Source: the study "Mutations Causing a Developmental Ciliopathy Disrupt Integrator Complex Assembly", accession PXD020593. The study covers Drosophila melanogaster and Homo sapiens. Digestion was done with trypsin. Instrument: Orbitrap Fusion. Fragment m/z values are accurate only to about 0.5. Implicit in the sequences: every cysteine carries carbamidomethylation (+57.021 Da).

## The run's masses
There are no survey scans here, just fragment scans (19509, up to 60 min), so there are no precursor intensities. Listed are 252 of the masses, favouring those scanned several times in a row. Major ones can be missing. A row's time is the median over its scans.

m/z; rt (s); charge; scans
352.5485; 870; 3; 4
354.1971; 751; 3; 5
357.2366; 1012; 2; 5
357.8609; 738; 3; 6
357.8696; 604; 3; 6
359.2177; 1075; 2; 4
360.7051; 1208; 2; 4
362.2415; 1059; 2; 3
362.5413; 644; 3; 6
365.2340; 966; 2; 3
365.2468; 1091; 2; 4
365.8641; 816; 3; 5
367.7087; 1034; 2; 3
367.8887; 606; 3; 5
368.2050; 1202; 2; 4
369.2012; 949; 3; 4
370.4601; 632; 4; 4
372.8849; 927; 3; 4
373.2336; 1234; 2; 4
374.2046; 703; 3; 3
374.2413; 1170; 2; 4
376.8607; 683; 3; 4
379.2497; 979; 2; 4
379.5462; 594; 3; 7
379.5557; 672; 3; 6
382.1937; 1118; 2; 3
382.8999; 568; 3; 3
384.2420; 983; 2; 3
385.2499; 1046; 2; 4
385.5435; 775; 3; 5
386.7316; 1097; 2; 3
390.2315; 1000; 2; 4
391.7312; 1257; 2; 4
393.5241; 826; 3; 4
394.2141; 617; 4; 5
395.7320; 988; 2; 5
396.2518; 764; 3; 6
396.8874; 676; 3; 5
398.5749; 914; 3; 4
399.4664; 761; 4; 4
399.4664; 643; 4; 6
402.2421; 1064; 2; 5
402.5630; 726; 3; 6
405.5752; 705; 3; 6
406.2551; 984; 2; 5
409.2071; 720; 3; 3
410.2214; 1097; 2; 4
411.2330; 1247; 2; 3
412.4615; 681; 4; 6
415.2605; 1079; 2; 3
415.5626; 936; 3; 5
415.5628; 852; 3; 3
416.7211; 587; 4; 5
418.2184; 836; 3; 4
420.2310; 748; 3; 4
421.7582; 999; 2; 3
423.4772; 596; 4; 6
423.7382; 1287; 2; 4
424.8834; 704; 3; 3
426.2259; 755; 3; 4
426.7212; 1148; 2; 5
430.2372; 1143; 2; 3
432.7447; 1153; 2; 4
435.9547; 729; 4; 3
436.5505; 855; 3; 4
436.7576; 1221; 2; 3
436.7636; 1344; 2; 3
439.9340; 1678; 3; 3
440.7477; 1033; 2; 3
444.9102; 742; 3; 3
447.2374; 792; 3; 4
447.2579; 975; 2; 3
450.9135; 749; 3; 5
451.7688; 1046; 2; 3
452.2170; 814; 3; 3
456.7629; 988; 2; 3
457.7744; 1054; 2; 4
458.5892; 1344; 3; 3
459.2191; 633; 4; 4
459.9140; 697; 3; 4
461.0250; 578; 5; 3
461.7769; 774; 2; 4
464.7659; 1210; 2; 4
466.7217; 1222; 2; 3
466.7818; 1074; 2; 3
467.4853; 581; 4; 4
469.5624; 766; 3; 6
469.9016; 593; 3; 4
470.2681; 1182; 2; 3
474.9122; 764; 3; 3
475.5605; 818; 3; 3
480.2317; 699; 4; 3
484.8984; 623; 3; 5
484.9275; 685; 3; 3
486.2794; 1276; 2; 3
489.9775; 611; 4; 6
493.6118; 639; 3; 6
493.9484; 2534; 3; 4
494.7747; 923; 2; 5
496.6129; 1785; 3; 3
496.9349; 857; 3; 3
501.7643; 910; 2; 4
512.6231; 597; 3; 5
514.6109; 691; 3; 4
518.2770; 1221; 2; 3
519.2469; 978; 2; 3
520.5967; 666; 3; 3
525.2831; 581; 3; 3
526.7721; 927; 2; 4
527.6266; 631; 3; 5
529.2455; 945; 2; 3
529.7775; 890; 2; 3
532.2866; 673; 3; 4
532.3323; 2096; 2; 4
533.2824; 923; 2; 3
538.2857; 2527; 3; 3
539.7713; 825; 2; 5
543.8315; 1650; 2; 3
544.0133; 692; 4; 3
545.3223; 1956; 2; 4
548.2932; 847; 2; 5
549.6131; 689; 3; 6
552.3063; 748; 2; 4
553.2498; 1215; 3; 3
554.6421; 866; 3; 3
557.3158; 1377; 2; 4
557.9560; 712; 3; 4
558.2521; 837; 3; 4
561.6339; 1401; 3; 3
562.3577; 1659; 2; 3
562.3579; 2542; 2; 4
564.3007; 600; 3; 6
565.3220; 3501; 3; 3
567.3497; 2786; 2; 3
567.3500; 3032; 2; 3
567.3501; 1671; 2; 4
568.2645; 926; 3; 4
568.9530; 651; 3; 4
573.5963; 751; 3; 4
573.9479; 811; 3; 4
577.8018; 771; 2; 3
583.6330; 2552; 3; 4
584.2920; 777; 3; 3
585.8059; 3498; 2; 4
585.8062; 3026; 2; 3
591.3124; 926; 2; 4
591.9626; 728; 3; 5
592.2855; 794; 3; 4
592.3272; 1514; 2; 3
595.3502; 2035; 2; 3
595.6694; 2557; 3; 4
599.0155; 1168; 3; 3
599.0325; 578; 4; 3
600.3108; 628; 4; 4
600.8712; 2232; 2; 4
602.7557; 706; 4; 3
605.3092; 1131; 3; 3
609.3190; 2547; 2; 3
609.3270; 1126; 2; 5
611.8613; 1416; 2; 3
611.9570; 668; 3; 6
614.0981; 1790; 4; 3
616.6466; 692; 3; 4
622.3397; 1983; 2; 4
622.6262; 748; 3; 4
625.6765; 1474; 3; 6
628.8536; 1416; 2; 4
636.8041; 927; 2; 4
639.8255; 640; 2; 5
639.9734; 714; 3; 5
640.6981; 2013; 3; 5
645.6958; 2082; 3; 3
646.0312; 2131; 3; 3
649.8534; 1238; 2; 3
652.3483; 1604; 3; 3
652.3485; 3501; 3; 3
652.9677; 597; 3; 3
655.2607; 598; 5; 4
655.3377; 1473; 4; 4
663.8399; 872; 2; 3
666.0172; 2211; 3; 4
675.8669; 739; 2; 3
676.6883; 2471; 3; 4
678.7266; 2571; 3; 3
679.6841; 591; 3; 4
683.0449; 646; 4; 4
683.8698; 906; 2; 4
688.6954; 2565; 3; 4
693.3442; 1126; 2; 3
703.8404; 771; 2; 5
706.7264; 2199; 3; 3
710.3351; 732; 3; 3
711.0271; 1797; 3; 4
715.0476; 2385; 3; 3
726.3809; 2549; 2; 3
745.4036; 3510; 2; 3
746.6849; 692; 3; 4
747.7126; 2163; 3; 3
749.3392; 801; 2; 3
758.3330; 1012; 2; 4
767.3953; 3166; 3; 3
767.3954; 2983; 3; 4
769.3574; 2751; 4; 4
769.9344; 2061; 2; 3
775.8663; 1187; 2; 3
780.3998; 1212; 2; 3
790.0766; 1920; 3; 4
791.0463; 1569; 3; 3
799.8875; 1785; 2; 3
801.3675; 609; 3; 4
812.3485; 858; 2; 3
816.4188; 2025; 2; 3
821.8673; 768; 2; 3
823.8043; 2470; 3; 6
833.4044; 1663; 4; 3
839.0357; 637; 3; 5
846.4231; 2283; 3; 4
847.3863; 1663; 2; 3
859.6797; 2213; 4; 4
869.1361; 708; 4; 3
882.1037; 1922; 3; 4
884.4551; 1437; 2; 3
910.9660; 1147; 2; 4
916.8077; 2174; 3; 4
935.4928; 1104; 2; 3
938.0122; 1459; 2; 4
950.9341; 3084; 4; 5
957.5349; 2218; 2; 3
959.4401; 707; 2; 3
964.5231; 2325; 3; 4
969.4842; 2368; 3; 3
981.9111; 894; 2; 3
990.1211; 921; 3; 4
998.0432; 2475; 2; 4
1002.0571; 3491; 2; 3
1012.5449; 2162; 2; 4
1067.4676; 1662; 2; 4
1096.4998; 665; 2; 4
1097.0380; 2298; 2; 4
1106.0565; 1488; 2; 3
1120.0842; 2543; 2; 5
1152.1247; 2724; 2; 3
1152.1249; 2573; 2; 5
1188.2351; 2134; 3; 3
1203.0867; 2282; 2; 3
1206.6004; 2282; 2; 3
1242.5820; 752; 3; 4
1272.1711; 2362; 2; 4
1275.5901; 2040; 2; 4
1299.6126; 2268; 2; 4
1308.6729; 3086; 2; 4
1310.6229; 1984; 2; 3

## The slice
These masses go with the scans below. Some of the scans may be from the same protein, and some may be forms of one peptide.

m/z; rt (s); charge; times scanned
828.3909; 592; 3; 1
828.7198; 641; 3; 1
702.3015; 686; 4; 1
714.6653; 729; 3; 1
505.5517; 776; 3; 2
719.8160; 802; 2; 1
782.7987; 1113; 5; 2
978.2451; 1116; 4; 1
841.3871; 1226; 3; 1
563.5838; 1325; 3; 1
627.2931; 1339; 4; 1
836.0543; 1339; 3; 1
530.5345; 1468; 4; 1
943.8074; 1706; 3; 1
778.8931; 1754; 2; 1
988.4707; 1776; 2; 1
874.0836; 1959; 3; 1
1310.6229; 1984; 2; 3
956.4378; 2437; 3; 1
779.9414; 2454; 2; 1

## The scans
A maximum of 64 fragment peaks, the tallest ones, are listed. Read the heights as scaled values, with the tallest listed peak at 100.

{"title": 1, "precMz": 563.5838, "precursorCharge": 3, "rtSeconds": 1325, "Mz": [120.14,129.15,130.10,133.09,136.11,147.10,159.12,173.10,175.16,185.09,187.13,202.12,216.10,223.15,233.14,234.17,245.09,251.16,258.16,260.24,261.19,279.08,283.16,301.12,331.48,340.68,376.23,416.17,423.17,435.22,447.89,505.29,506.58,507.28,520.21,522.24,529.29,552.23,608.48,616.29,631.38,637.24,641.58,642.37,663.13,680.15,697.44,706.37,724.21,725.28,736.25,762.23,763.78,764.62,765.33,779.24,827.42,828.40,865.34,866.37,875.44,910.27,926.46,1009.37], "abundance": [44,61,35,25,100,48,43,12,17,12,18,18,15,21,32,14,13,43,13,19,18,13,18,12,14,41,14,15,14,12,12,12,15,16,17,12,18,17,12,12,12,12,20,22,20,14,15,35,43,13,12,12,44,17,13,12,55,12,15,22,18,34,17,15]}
Call: CPGLHDVWGDEFEK - 99%
From: Ribonucleoside-diphosphate reductase large subunit (RnrL, P48591, Drosophila melanogaster)
Fragment assignments: 120.14: immonium F, 129.15: y1-H2O, 147.10: y1, 159.12: immonium W, 258.16: b2 or y2-H2O, 283.16: b5++, 340.68: b6++, 423.17: y3, 505.29: y8++, 552.23: y4, 631.38: y10++, 680.15: b6, 724.21: y6, 725.28: y6 M+1, 779.24: b7, 910.27: y7, 1009.37: y8

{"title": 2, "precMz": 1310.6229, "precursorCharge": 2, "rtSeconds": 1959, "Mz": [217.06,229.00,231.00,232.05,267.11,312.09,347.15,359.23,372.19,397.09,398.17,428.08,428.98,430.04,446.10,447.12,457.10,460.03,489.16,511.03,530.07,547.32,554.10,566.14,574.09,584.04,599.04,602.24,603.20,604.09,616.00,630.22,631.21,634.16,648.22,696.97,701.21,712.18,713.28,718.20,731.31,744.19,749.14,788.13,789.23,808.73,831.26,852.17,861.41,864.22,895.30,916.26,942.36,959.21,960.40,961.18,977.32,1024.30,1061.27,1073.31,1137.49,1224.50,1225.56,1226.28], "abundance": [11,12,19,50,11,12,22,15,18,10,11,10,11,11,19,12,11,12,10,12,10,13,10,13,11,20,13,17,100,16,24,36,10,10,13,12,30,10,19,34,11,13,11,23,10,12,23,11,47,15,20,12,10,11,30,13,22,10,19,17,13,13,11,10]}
Call: MLNSTSNFVVESSYSICAGLIDGR - 99%
From: GEO07784p1 (Mpp6, Q95PE4, Drosophila melanogaster)
Fragment assignments: 217.06: a2, 232.05: y2, 347.15: y3, 359.23: b3, 428.08: b4-H2O, 428.98: b4-NH3, 446.10: b4, 460.03: y4, 530.07: b5-NH3, 547.32: b5, 630.22: y6, 631.21: y6 M+1, 634.16: b6, 701.21: y7, 731.31: b7-NH3, 861.41: y8, 895.30: b8, 977.32: b9-NH3, 1061.27: y10, 1224.50: y11, 1225.56: y11 M+1

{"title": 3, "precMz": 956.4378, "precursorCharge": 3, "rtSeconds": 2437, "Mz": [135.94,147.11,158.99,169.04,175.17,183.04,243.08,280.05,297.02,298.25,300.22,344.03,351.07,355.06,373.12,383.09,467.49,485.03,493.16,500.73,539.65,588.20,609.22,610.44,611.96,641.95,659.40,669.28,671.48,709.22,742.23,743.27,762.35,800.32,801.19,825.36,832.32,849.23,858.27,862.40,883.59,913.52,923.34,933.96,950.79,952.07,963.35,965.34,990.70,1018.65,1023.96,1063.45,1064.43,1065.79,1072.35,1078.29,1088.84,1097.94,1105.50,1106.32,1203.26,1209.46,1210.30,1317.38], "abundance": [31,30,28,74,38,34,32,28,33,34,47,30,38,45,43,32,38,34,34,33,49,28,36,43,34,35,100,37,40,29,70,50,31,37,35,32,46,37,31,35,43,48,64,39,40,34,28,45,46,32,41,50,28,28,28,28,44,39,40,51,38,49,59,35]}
Call: FGPAQIWYDMLEVPDSGEGFNYGFK - 99%
From: Transcription initiation factor TFIID subunit 1 (Taf1, P51123, Drosophila melanogaster)
Fragment assignments: 135.94: immonium Y, 147.11: y1, 158.99: immonium W, 351.07: y3, 373.12: b4, 659.40: y12++, 709.22: y13++, 800.32: b7, 832.32: y7, 963.35: b8, 1018.65: b18++ or y9, 1078.29: b9, 1105.50: y10, 1209.46: b10, 1317.38: y12

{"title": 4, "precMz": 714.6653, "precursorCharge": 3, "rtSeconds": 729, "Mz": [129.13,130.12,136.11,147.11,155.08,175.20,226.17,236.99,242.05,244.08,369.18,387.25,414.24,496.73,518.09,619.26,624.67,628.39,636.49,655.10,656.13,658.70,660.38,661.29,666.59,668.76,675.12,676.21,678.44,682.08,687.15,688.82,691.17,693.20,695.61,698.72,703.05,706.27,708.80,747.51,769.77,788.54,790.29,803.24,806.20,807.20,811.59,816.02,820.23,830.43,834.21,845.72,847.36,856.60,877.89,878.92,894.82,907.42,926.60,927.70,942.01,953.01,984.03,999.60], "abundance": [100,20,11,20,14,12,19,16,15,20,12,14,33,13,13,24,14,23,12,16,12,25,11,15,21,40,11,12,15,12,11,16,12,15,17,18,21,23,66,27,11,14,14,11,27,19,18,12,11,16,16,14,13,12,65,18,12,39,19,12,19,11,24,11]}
Call: GSDKSESDVSDKSENYPGLK - 99%
From: Craniofacial development protein 1 (Yeti, Q8SXI2, Drosophila melanogaster)
Fragment assignments: 129.13: y1-H2O, 136.11: immonium Y, 147.11: y1, 242.05: b3-H2O or y2-H2O, 414.24: y4, 496.73: b10++, 619.26: y11++, 628.39: y17+++ or b18+++, 668.76: y12++, 691.17: b7 or y6, 708.80: parent-H2O+++, 769.77: y14++, 806.20: b8, 820.23: y7, 877.89: y16++, 907.42: y8, 942.01: b18++ or y17++, 999.60: y18++

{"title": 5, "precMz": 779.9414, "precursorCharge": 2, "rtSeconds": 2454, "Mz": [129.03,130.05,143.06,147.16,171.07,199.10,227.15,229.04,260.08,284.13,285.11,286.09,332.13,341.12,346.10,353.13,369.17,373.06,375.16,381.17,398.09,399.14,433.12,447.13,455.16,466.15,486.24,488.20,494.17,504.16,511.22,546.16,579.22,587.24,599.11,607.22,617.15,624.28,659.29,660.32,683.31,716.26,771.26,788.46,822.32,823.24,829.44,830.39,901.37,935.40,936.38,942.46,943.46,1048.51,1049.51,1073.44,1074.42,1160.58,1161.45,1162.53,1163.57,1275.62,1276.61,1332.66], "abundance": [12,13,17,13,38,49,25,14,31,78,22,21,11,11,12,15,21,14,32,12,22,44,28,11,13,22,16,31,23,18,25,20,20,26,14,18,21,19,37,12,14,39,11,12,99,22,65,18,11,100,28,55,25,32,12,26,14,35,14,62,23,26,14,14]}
Call: LGLDSMLLEVIDLK - 99%
From: Transcription initiation factor TFIID subunit 1 (Taf1, P51123, Drosophila melanogaster)
Fragment assignments: 129.03: y1-H2O, 130.05: y1-NH3, 143.06: a2, 147.16: y1, 171.07: b2, 260.08: y2, 284.13: b3, 375.16: y3, 381.17: b4-H2O, 399.14: b4, 486.24: b5, 488.20: y4, 587.24: y5, 599.11: b6-H2O, 617.15: b6, 716.26: y6, 829.44: y7, 830.39: y7 M+1, 942.46: y8, 943.46: y8 M+1, 1073.44: y9, 1074.42: y9 M+1, 1160.58: y10, 1161.45: y10 M+1, 1275.62: y11, 1276.61: y11 M+1

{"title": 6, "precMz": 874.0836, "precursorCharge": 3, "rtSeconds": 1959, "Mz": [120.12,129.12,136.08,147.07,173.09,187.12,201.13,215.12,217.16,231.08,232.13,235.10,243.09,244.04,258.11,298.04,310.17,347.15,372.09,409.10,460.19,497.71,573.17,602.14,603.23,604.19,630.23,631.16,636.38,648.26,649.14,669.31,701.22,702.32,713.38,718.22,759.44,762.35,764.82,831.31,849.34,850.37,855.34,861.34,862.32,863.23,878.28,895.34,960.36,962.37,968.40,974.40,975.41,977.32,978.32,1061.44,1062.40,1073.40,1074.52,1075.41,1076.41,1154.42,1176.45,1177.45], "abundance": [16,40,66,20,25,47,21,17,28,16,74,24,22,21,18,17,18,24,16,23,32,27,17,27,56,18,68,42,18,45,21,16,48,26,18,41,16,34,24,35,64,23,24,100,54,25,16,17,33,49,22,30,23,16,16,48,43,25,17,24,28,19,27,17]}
Same neutral mass as scan 2, in a different charge state and at about the same time. Shared peaks include scan 2's b8, y2, y3, y4, y6, y7, y8 and y10.
Call: MLNSTSNFVVESSYSICAGLIDGR - 90%
From: GEO07784p1 (Mpp6, Q95PE4, Drosophila melanogaster)
Fragment assignments: 120.12: immonium F, 136.08: immonium Y, 232.13: y2, 347.15: y3, 460.19: y4, 573.17: y5, 630.23: y6, 701.22: y7, 702.32: y7 M+1, 764.82: y14++, 861.34: y8, 862.32: y8 M+1, 878.28: b8-NH3, 895.34: b8, 960.36: b17++, 974.40: y9, 975.41: y9 M+1, 977.32: b9-NH3, 1061.44: y10, 1075.41: b10-H2O, 1076.41: b10-NH3

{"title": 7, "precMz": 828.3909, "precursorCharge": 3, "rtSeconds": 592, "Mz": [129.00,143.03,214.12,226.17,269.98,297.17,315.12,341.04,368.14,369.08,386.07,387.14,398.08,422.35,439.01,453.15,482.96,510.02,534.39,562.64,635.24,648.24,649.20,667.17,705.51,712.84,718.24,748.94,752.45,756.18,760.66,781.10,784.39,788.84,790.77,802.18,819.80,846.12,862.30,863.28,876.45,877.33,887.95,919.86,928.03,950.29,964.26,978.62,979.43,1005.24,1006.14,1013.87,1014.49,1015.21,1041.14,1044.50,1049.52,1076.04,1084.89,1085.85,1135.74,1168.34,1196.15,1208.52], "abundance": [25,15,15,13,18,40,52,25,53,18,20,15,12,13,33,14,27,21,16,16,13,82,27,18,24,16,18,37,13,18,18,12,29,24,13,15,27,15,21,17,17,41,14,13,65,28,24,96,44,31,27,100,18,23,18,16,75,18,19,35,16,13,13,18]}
Call: AAATAAATTDAASGNSNSSSKPSTSTR - 99%
From: SD06302p (shn, Q8MQL7, Drosophila melanogaster)
Fragment assignments: 143.03: b2, 214.12: b3, 297.17: b4-H2O, 315.12: b4, 368.14: b5-H2O, 369.08: b5-H2O M+1, 386.07: b5, 648.24: y6, 649.20: y6 M+1, 705.51: y14++, 748.94: y15++, 781.10: y25+++, 784.39: y16++, 819.80: y17++, 877.33: y18++, 928.03: y19++, 950.29: y9, 978.62: y20++, 1013.87: y21++, 1049.52: y22++, 1084.89: y23++, 1135.74: y24++

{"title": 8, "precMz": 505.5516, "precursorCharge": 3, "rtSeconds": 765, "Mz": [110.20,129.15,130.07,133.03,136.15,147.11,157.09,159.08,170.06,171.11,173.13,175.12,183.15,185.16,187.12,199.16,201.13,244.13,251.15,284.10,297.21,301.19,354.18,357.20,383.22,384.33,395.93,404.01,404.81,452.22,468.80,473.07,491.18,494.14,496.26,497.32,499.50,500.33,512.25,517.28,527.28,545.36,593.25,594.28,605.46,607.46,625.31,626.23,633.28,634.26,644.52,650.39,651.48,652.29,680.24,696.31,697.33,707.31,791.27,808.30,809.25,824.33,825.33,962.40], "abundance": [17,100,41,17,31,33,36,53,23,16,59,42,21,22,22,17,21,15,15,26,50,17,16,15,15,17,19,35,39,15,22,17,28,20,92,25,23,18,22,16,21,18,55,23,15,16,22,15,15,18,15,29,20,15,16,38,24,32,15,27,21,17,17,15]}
Call: WNYDNDGGPPSHR - 99%
From: WW domain-containing adapter protein with coiled-coil homolog (wcy, Q9VX88, Drosophila melanogaster)
Fragment assignments: 110.20: immonium H, 136.15: immonium Y, 157.09: y1-H2O, 159.08: immonium W, 175.12: y1, 284.10: b2-NH3, 297.21: y5++, 301.19: b2, 354.18: y7++, 404.81: b6++, 468.80: y9++, 496.26: y4, 497.32: y4 M+1, 593.25: y5, 594.28: y5 M+1, 633.28: y6-NH3, 650.39: y6, 707.31: y7, 808.30: b6

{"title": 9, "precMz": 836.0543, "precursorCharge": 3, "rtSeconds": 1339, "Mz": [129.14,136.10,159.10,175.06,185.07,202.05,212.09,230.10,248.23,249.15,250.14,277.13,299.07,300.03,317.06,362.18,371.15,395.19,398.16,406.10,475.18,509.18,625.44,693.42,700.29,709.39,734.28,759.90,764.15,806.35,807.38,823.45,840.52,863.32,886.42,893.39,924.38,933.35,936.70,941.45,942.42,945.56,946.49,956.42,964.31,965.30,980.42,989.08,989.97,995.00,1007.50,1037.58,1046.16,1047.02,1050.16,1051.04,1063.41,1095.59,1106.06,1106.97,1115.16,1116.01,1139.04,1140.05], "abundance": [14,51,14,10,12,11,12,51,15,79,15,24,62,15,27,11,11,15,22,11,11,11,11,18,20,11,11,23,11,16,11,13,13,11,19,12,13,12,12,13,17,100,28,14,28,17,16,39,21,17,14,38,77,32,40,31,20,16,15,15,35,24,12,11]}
Call: DNSVNSPLYMHHSMSPSLNFTK - 99%
From: WW domain-containing adapter protein with coiled-coil homolog (wcy, Q9VX88, Drosophila melanogaster)
Fragment assignments: 129.14: y1-H2O, 136.10: immonium Y, 202.05: a2, 212.09: b2-H2O, 230.10: b2, 248.23: y2, 299.07: b3-H2O, 317.06: b3, 395.19: y3, 398.16: b4-H2O, 509.18: y4, 693.42: y12++, 709.39: y6, 759.90: y20+++, 806.35: y7, 840.52: y14++, 893.39: y8, 945.56: y16++, 989.08: y17++, 1007.50: y9-NH3, 1046.16: y18++, 1095.59: y19++, 1139.04: y20++

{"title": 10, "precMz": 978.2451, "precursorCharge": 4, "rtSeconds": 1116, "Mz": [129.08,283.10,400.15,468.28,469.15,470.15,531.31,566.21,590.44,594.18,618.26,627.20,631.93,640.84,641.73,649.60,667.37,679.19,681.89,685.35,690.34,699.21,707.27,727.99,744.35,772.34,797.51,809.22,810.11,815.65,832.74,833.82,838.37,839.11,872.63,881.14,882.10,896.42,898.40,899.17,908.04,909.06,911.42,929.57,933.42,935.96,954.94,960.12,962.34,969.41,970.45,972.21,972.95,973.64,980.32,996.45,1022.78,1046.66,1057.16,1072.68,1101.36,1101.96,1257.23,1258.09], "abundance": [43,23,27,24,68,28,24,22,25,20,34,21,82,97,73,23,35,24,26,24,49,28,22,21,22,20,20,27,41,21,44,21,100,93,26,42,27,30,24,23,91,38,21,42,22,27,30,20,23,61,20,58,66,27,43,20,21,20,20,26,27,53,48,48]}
Call: NSVVGHIGSTSGTTVPTLGSQDPHQHHLNSNAPLPPGAK - 90%
From: WW domain-containing adapter protein with coiled-coil homolog (wcy, Q9VX88, Drosophila melanogaster)
Fragment assignments: 129.08: y1-H2O, 283.10: b3-H2O, 400.15: b4, 469.15: y5, 470.15: y5 M+1, 566.21: a6, 594.18: b6, 707.27: b7, 908.04: y17++, 1101.96: y21++, 1257.23: y24++

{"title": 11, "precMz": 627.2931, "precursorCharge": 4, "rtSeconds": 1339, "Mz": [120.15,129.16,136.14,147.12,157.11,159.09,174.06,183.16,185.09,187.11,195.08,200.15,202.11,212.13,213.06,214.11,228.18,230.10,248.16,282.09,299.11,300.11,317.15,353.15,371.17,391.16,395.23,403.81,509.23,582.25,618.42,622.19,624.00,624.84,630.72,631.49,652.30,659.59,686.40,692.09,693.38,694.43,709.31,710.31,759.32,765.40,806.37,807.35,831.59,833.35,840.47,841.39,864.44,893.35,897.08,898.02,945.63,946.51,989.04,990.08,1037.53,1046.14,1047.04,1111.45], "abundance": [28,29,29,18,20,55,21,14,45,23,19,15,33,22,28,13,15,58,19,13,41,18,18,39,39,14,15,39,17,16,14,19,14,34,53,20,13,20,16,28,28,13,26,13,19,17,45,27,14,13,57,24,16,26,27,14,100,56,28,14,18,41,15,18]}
Same neutral mass as scan 9, in a different charge state and at about the same time. Recurring here: scan 9's y6, y7, y8, y12++, y14++, y16++, y17++ and y18++.
Call: DNSVNSPLYMHHSMSPSLNFTK - 99%
From: WW domain-containing adapter protein with coiled-coil homolog (wcy, Q9VX88, Drosophila melanogaster)
Fragment assignments: 120.15: immonium F, 136.14: immonium Y, 147.12: y1, 202.11: a2, 213.06: b2-NH3, 230.10: b2, 248.16: y2, 299.11: b3-H2O, 317.15: b3, 395.23: y3, 403.81: y7++, 509.23: y4, 622.19: y5, 624.84: y11++, 630.72: y16+++, 693.38: y12++, 709.31: y6, 710.31: y6 M+1, 759.32: y13++, 806.37: y7, 840.47: y14++, 893.35: y8, 897.08: y15++, 945.63: y16++, 989.04: y17++, 1046.14: y18++, 1111.45: y10

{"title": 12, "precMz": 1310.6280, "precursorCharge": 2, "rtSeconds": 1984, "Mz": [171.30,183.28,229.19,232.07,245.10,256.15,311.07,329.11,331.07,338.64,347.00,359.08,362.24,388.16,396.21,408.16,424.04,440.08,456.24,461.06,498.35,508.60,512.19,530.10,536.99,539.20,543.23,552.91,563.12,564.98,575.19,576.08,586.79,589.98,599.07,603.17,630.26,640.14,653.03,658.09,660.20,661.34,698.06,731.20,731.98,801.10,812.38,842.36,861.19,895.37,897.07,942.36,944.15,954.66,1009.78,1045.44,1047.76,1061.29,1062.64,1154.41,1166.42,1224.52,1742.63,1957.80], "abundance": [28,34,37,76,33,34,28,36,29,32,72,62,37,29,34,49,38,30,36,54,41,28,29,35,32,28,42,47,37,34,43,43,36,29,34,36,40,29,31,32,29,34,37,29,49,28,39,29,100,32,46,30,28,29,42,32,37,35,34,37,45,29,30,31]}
The same precursor as scan 2 and at about the same time. The peaks in common include that scan's b3, b8, y2, y3, y6 and y11.
Call: MLNSTSNFVVESSYSICAGLIDGR - 90%
From: GEO07784p1 (Mpp6, Q95PE4, Drosophila melanogaster)
Fragment assignments: 232.07: y2, 245.10: b2, 331.07: a3, 347.00: y3, 359.08: b3, 530.10: b5-NH3, 630.26: y6, 731.20: b7-NH3, 895.37: b8, 1224.52: y11

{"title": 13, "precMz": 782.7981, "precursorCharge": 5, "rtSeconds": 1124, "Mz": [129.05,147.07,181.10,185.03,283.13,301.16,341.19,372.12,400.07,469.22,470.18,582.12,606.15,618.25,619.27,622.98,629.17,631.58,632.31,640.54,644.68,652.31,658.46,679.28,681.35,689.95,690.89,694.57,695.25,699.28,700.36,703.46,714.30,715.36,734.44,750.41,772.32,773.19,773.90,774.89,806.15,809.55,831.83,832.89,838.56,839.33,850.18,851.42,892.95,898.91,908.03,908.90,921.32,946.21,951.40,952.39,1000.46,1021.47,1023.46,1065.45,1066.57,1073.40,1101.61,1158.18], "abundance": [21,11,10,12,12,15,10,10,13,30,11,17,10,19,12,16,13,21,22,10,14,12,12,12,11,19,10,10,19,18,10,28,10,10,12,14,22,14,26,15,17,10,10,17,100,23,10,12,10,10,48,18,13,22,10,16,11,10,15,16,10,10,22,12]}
Same neutral mass as scan 10, at another charge and at about the same time. Shared peaks include that scan's b4, y5, y17++ and y21++.
Call: NSVVGHIGSTSGTTVPTLGSQDPHQHHLNSNAPLPPGAK - 99%
From: WW domain-containing adapter protein with coiled-coil homolog (wcy, Q9VX88, Drosophila melanogaster)
Fragment assignments: 147.07: y1, 185.03: b2-NH3, 301.16: b3, 372.12: y4, 400.07: b4, 469.22: y5, 470.18: y5 M+1, 582.12: y6, 658.46: y13++, 679.28: y7, 699.28: b15++, 750.41: y8, 838.56: y24+++, 851.42: b9, 908.03: y17++, 951.40: y10, 952.39: b10, 1021.47: b11-H2O, 1065.45: y11, 1066.57: y11 M+1, 1073.40: y20++, 1101.61: y21++, 1158.18: y22++

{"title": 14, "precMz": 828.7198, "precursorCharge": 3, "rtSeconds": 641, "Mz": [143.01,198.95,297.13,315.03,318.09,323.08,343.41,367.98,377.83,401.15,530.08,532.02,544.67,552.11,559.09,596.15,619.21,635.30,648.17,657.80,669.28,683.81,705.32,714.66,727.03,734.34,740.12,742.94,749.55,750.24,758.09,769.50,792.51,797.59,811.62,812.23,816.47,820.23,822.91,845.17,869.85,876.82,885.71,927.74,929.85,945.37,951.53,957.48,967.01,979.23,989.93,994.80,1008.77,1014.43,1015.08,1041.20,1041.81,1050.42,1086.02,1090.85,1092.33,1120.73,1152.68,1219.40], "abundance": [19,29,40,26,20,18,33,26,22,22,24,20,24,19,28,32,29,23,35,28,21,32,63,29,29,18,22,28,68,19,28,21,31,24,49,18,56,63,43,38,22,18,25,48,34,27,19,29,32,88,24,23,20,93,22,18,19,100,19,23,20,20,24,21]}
Call: AAATAAATTDAASGNSN[Deamidated]SSSKPSTSTR - 30%; or AAATAAATTDAASGN[Deamidated]SNSSSKPSTSTR - 10%
Positional isomers that this scan does not fully resolve.
From: SD06302p (shn, Q8MQL7, Drosophila melanogaster), if the peptide is right
Fragment assignments under the best match: 143.01: b2, 297.13: b4-H2O, 315.03: b4, 648.17: y6, 657.80: b16-H2O++, 749.55: y15++, 811.62: b19++, 820.23: y17++, 822.91: parent-H2O+++, 979.23: y20++, 1014.43: y21++, 1050.42: y22++, 1152.68: y11

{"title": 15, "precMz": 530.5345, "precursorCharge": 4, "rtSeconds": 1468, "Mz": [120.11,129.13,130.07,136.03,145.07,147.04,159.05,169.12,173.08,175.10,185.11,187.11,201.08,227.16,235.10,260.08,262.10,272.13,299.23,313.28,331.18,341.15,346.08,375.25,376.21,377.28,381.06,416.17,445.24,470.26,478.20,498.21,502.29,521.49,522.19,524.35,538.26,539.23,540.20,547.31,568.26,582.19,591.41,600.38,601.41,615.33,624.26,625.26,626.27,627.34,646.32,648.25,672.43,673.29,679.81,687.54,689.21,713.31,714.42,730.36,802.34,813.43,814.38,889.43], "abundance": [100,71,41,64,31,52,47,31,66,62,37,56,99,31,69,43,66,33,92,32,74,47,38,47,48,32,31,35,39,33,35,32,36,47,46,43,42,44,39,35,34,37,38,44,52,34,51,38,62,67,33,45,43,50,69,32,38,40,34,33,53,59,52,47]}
Call: YSHGPMAQSIPHPVFPLLK - 99%
From: Transcription initiation factor TFIID subunit 1 (Taf1, P51123, Drosophila melanogaster)
Fragment assignments: 120.11: immonium F, 136.03: immonium Y, 147.04: y1, 260.08: y2, 445.24: b4, 470.26: y4, 524.35: y9++, 624.26: y11++, 673.29: b6, 813.43: y7

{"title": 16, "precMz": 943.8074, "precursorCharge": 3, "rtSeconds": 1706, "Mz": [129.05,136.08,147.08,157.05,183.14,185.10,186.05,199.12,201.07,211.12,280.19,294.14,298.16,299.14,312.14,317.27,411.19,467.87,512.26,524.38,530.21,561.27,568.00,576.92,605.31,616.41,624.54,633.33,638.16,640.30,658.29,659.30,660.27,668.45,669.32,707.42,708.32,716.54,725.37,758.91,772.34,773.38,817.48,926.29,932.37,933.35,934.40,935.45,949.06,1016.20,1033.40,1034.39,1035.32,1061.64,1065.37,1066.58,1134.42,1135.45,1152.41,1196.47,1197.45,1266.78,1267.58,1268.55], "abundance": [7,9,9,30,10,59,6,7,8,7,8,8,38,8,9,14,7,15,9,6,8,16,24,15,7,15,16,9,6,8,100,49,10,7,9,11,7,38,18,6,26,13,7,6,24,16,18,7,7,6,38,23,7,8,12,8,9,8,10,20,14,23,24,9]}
Call: SPIPTIVGHTNNMSIAYTCNPPFGLK - 99%
From: WW domain-containing adapter protein with coiled-coil homolog (wcy, Q9VX88, Drosophila melanogaster)
Fragment assignments: 129.05: y1-H2O, 136.08: immonium Y, 147.08: y1, 157.05: a2, 185.10: b2, 280.19: b3-H2O, 298.16: b3, 317.27: y3, 561.27: y5, 616.41: b12++, 640.30: y6-H2O, 658.29: y6, 659.30: y6 M+1, 716.54: b14-H2O++, 725.37: b14++ or y13-H2O++, 772.34: y7, 773.38: y7 M+1, 817.48: b16++, 932.37: y8, 933.35: y8 M+1, 1033.40: y9, 1034.39: y9 M+1, 1061.64: y19++, 1196.47: y10, 1197.45: y10 M+1, 1266.78: y23++, 1267.58: y11, 1268.55: y11 M+1

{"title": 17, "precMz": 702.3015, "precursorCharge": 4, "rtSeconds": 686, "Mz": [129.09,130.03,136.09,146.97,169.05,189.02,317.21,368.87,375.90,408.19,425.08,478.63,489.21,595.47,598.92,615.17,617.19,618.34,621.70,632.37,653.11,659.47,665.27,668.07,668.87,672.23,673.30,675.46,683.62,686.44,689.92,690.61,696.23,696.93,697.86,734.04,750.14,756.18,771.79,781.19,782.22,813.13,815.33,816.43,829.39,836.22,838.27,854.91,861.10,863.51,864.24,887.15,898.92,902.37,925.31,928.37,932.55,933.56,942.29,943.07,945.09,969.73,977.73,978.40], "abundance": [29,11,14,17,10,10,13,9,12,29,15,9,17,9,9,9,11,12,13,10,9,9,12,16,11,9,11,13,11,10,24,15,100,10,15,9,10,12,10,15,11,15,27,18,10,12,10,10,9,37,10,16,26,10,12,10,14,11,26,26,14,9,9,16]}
Call: TDYTEGNAASATNTNTHETCNKYDK - 99%
From: Craniofacial development protein 1 (Yeti, Q8SXI2, Drosophila melanogaster)
Fragment assignments: 136.09: immonium Y, 146.97: y1, 189.02: a2, 425.08: y3, 697.86: parent-H2O++++, 756.18: b15++ or y12++, 781.19: b7, 863.51: y14++, 898.92: y15++, 928.37: y7, 942.29: y16++

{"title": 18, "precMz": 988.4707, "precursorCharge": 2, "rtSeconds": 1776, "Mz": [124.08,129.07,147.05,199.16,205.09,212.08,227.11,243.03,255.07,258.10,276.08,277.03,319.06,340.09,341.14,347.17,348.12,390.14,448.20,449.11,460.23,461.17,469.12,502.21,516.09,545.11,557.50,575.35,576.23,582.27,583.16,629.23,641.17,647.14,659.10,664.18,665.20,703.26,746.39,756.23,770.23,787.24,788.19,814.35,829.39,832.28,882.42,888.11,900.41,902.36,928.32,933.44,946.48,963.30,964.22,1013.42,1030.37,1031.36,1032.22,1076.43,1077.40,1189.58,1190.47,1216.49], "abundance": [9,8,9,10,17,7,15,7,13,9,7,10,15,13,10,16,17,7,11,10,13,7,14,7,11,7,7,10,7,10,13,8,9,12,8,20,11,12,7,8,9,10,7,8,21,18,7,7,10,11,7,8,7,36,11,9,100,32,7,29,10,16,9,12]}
Call: GM[Oxidation]NPELELLMEQDLAEK - 99%
From: GEO07784p1 (Mpp6, Q95PE4, Drosophila melanogaster)
Fragment assignments: 129.07: y1-H2O, 147.05: y1, 205.09: b2, 258.10: y2-H2O, 276.08: y2, 319.06: b3, 347.17: y3, 460.23: y4, 545.11: b5, 575.35: y5, 641.17: b6-NH3, 703.26: y6, 770.23: b7-NH3, 787.24: b7, 814.35: y7-H2O, 829.39: y14++, 832.28: y7, 882.42: b8-H2O, 900.41: b8, 946.48: y8-NH3, 963.30: y8, 964.22: y8 M+1, 1013.42: b9, 1076.43: y9, 1077.40: y9 M+1, 1189.58: y10, 1190.47: y10 M+1

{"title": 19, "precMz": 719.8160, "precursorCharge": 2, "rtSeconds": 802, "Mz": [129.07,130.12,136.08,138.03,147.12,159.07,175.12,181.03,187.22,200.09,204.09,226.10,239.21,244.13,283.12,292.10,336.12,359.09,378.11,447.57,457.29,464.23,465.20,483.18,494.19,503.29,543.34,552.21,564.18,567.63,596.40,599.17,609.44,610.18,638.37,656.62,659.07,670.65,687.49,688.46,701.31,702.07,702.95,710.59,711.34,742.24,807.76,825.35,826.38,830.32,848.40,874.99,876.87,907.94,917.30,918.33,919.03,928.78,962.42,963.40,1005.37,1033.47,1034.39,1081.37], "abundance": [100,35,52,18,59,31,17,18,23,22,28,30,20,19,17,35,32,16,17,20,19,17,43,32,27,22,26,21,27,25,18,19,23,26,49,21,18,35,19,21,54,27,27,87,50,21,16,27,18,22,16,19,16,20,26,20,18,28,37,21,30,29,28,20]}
Call: YGDWSEHVSSSGK - 99%
From: WW domain-containing adapter protein with coiled-coil homolog (wcy, Q9VX88, Drosophila melanogaster)
Fragment assignments: 129.07: y1-H2O, 147.12: y1, 159.07: immonium W, 204.09: y2, 336.12: b3, 378.11: y4, 465.20: y5, 494.19: a4, 552.21: y10++, 564.18: y6, 638.37: y12++, 701.31: y7, 710.59: parent-H2O++, 830.32: y8, 917.30: y9

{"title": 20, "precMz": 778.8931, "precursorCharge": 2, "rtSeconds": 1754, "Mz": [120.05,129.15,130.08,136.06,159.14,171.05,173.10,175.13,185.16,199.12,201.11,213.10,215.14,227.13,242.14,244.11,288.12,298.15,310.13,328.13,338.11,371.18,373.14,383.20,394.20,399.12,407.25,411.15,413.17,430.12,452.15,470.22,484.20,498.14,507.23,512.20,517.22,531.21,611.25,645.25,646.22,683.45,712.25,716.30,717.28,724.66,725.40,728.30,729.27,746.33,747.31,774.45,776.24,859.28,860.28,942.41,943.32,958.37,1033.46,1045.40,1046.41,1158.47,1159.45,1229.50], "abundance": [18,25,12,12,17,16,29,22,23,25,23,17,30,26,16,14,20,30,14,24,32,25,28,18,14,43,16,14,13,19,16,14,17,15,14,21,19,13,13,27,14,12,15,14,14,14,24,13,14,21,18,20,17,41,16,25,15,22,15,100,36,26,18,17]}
Call: TPEAISVFTLYCR - 99%
From: Coatomer subunit beta (betaCOP, P45437, Drosophila melanogaster)
Fragment assignments: 120.05: immonium F, 136.06: immonium Y, 171.05: a2, 175.13: y1, 199.12: b2, 310.13: b3-H2O, 328.13: b3, 371.18: a4, 399.12: b4, 430.12: y6++, 484.20: a5, 498.14: y3, 512.20: b5, 611.25: y4, 712.25: y5, 728.30: y12++, 859.28: y6, 860.28: y6 M+1, 958.37: y7, 1045.40: y8, 1046.41: y8 M+1, 1158.47: y9, 1159.45: y9 M+1, 1229.50: y10

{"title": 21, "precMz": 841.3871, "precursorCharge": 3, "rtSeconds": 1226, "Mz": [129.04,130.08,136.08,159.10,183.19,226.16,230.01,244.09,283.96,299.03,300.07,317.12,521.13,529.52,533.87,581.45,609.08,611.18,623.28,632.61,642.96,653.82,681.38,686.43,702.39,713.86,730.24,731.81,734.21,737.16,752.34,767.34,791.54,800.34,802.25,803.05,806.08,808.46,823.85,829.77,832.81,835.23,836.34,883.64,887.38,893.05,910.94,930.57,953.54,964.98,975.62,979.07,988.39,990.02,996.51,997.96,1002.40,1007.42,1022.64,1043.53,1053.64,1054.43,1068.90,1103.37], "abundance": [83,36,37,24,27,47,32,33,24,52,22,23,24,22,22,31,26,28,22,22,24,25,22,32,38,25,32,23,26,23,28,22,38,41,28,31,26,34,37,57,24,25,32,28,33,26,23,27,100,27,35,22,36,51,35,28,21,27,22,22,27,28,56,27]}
Against scan 11, this peptide measures about 16.00 Da heavier. The peaks in common include that scan's b2 and b3. Moved by the same mass, divided by the ion's charge: scan 11's y11++ to 632.61, y13++ to 767.34, y16++ to 953.54, y18++ to 1054.43.
Call: DNSVNSPLYMHHSM[Oxidation]SPSLNFTK - 85%; or DNSVNSPLYM[Oxidation]HHSMSPSLNFTK - 10%
Positional isomers that this scan does not fully resolve.
From: WW domain-containing adapter protein with coiled-coil homolog (wcy, Q9VX88, Drosophila melanogaster)
Fragment assignments under the best match: 129.04: y1-H2O, 136.08: immonium Y, 230.01: b2, 317.12: b3, 632.61: y11++, 767.34: y13++, 803.05: y21+++, 953.54: y16++, 1007.42: b18++, 1054.43: y18++, 1103.37: y19++ or b10-H2O

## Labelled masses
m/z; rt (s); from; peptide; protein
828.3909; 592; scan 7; AAATAAATTDAASGNSNSSSKPSTSTR; shn
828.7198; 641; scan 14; AAATAAATTDAASGNSN[Deamidated]SSSKPSTSTR (only a guess); shn, if the peptide is right
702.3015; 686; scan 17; TDYTEGNAASATNTNTHETCNKYDK; Yeti
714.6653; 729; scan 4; GSDKSESDVSDKSENYPGLK; Yeti
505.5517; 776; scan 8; WNYDNDGGPPSHR; wcy
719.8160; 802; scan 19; YGDWSEHVSSSGK; wcy
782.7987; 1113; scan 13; NSVVGHIGSTSGTTVPTLGSQDPHQHHLNSNAPLPPGAK; wcy
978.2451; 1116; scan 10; NSVVGHIGSTSGTTVPTLGSQDPHQHHLNSNAPLPPGAK; wcy
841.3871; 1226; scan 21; DNSVNSPLYMHHSM[Oxidation]SPSLNFTK (site uncertain); wcy
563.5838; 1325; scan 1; CPGLHDVWGDEFEK; RnrL
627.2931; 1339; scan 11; DNSVNSPLYMHHSMSPSLNFTK; wcy
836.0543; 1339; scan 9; DNSVNSPLYMHHSMSPSLNFTK; wcy
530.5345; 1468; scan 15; YSHGPMAQSIPHPVFPLLK; Taf1
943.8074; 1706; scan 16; SPIPTIVGHTNNMSIAYTCNPPFGLK; wcy
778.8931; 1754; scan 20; TPEAISVFTLYCR; betaCOP
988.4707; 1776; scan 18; GM[Oxidation]NPELELLMEQDLAEK; Mpp6
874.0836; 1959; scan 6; MLNSTSNFVVESSYSICAGLIDGR; Mpp6
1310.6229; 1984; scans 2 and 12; MLNSTSNFVVESSYSICAGLIDGR; Mpp6
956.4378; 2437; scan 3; FGPAQIWYDMLEVPDSGEGFNYGFK; Taf1
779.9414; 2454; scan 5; LGLDSMLLEVIDLK; Taf1

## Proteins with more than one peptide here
- Scans 2, 6, 12 and 18: 2 peptides of GEO07784p1 (Mpp6, Q95PE4, Drosophila melanogaster). These scans cover residues 47-70 and 75-91 of its 162 residues.
- Scans 3, 5 and 15: 3 peptides of Transcription initiation factor TFIID subunit 1 (Taf1, P51123, Drosophila melanogaster). These scans cover residues 62-75, 352-376 and 668-686 of its 2129 residues.
- Scans 4 and 17: 2 peptides of Craniofacial development protein 1 (Yeti, Q8SXI2, Drosophila melanogaster). These scans cover residues 27-46 and 107-131 of its 241 residues.
- Scans 8, 9, 10, 11, 13, 16, 19 and 21: 5 peptides of WW domain-containing adapter protein with coiled-coil homolog (wcy, Q9VX88, Drosophila melanogaster). These scans cover residues 241-253, 321-333, 465-503 and 557-604 of its 834 residues.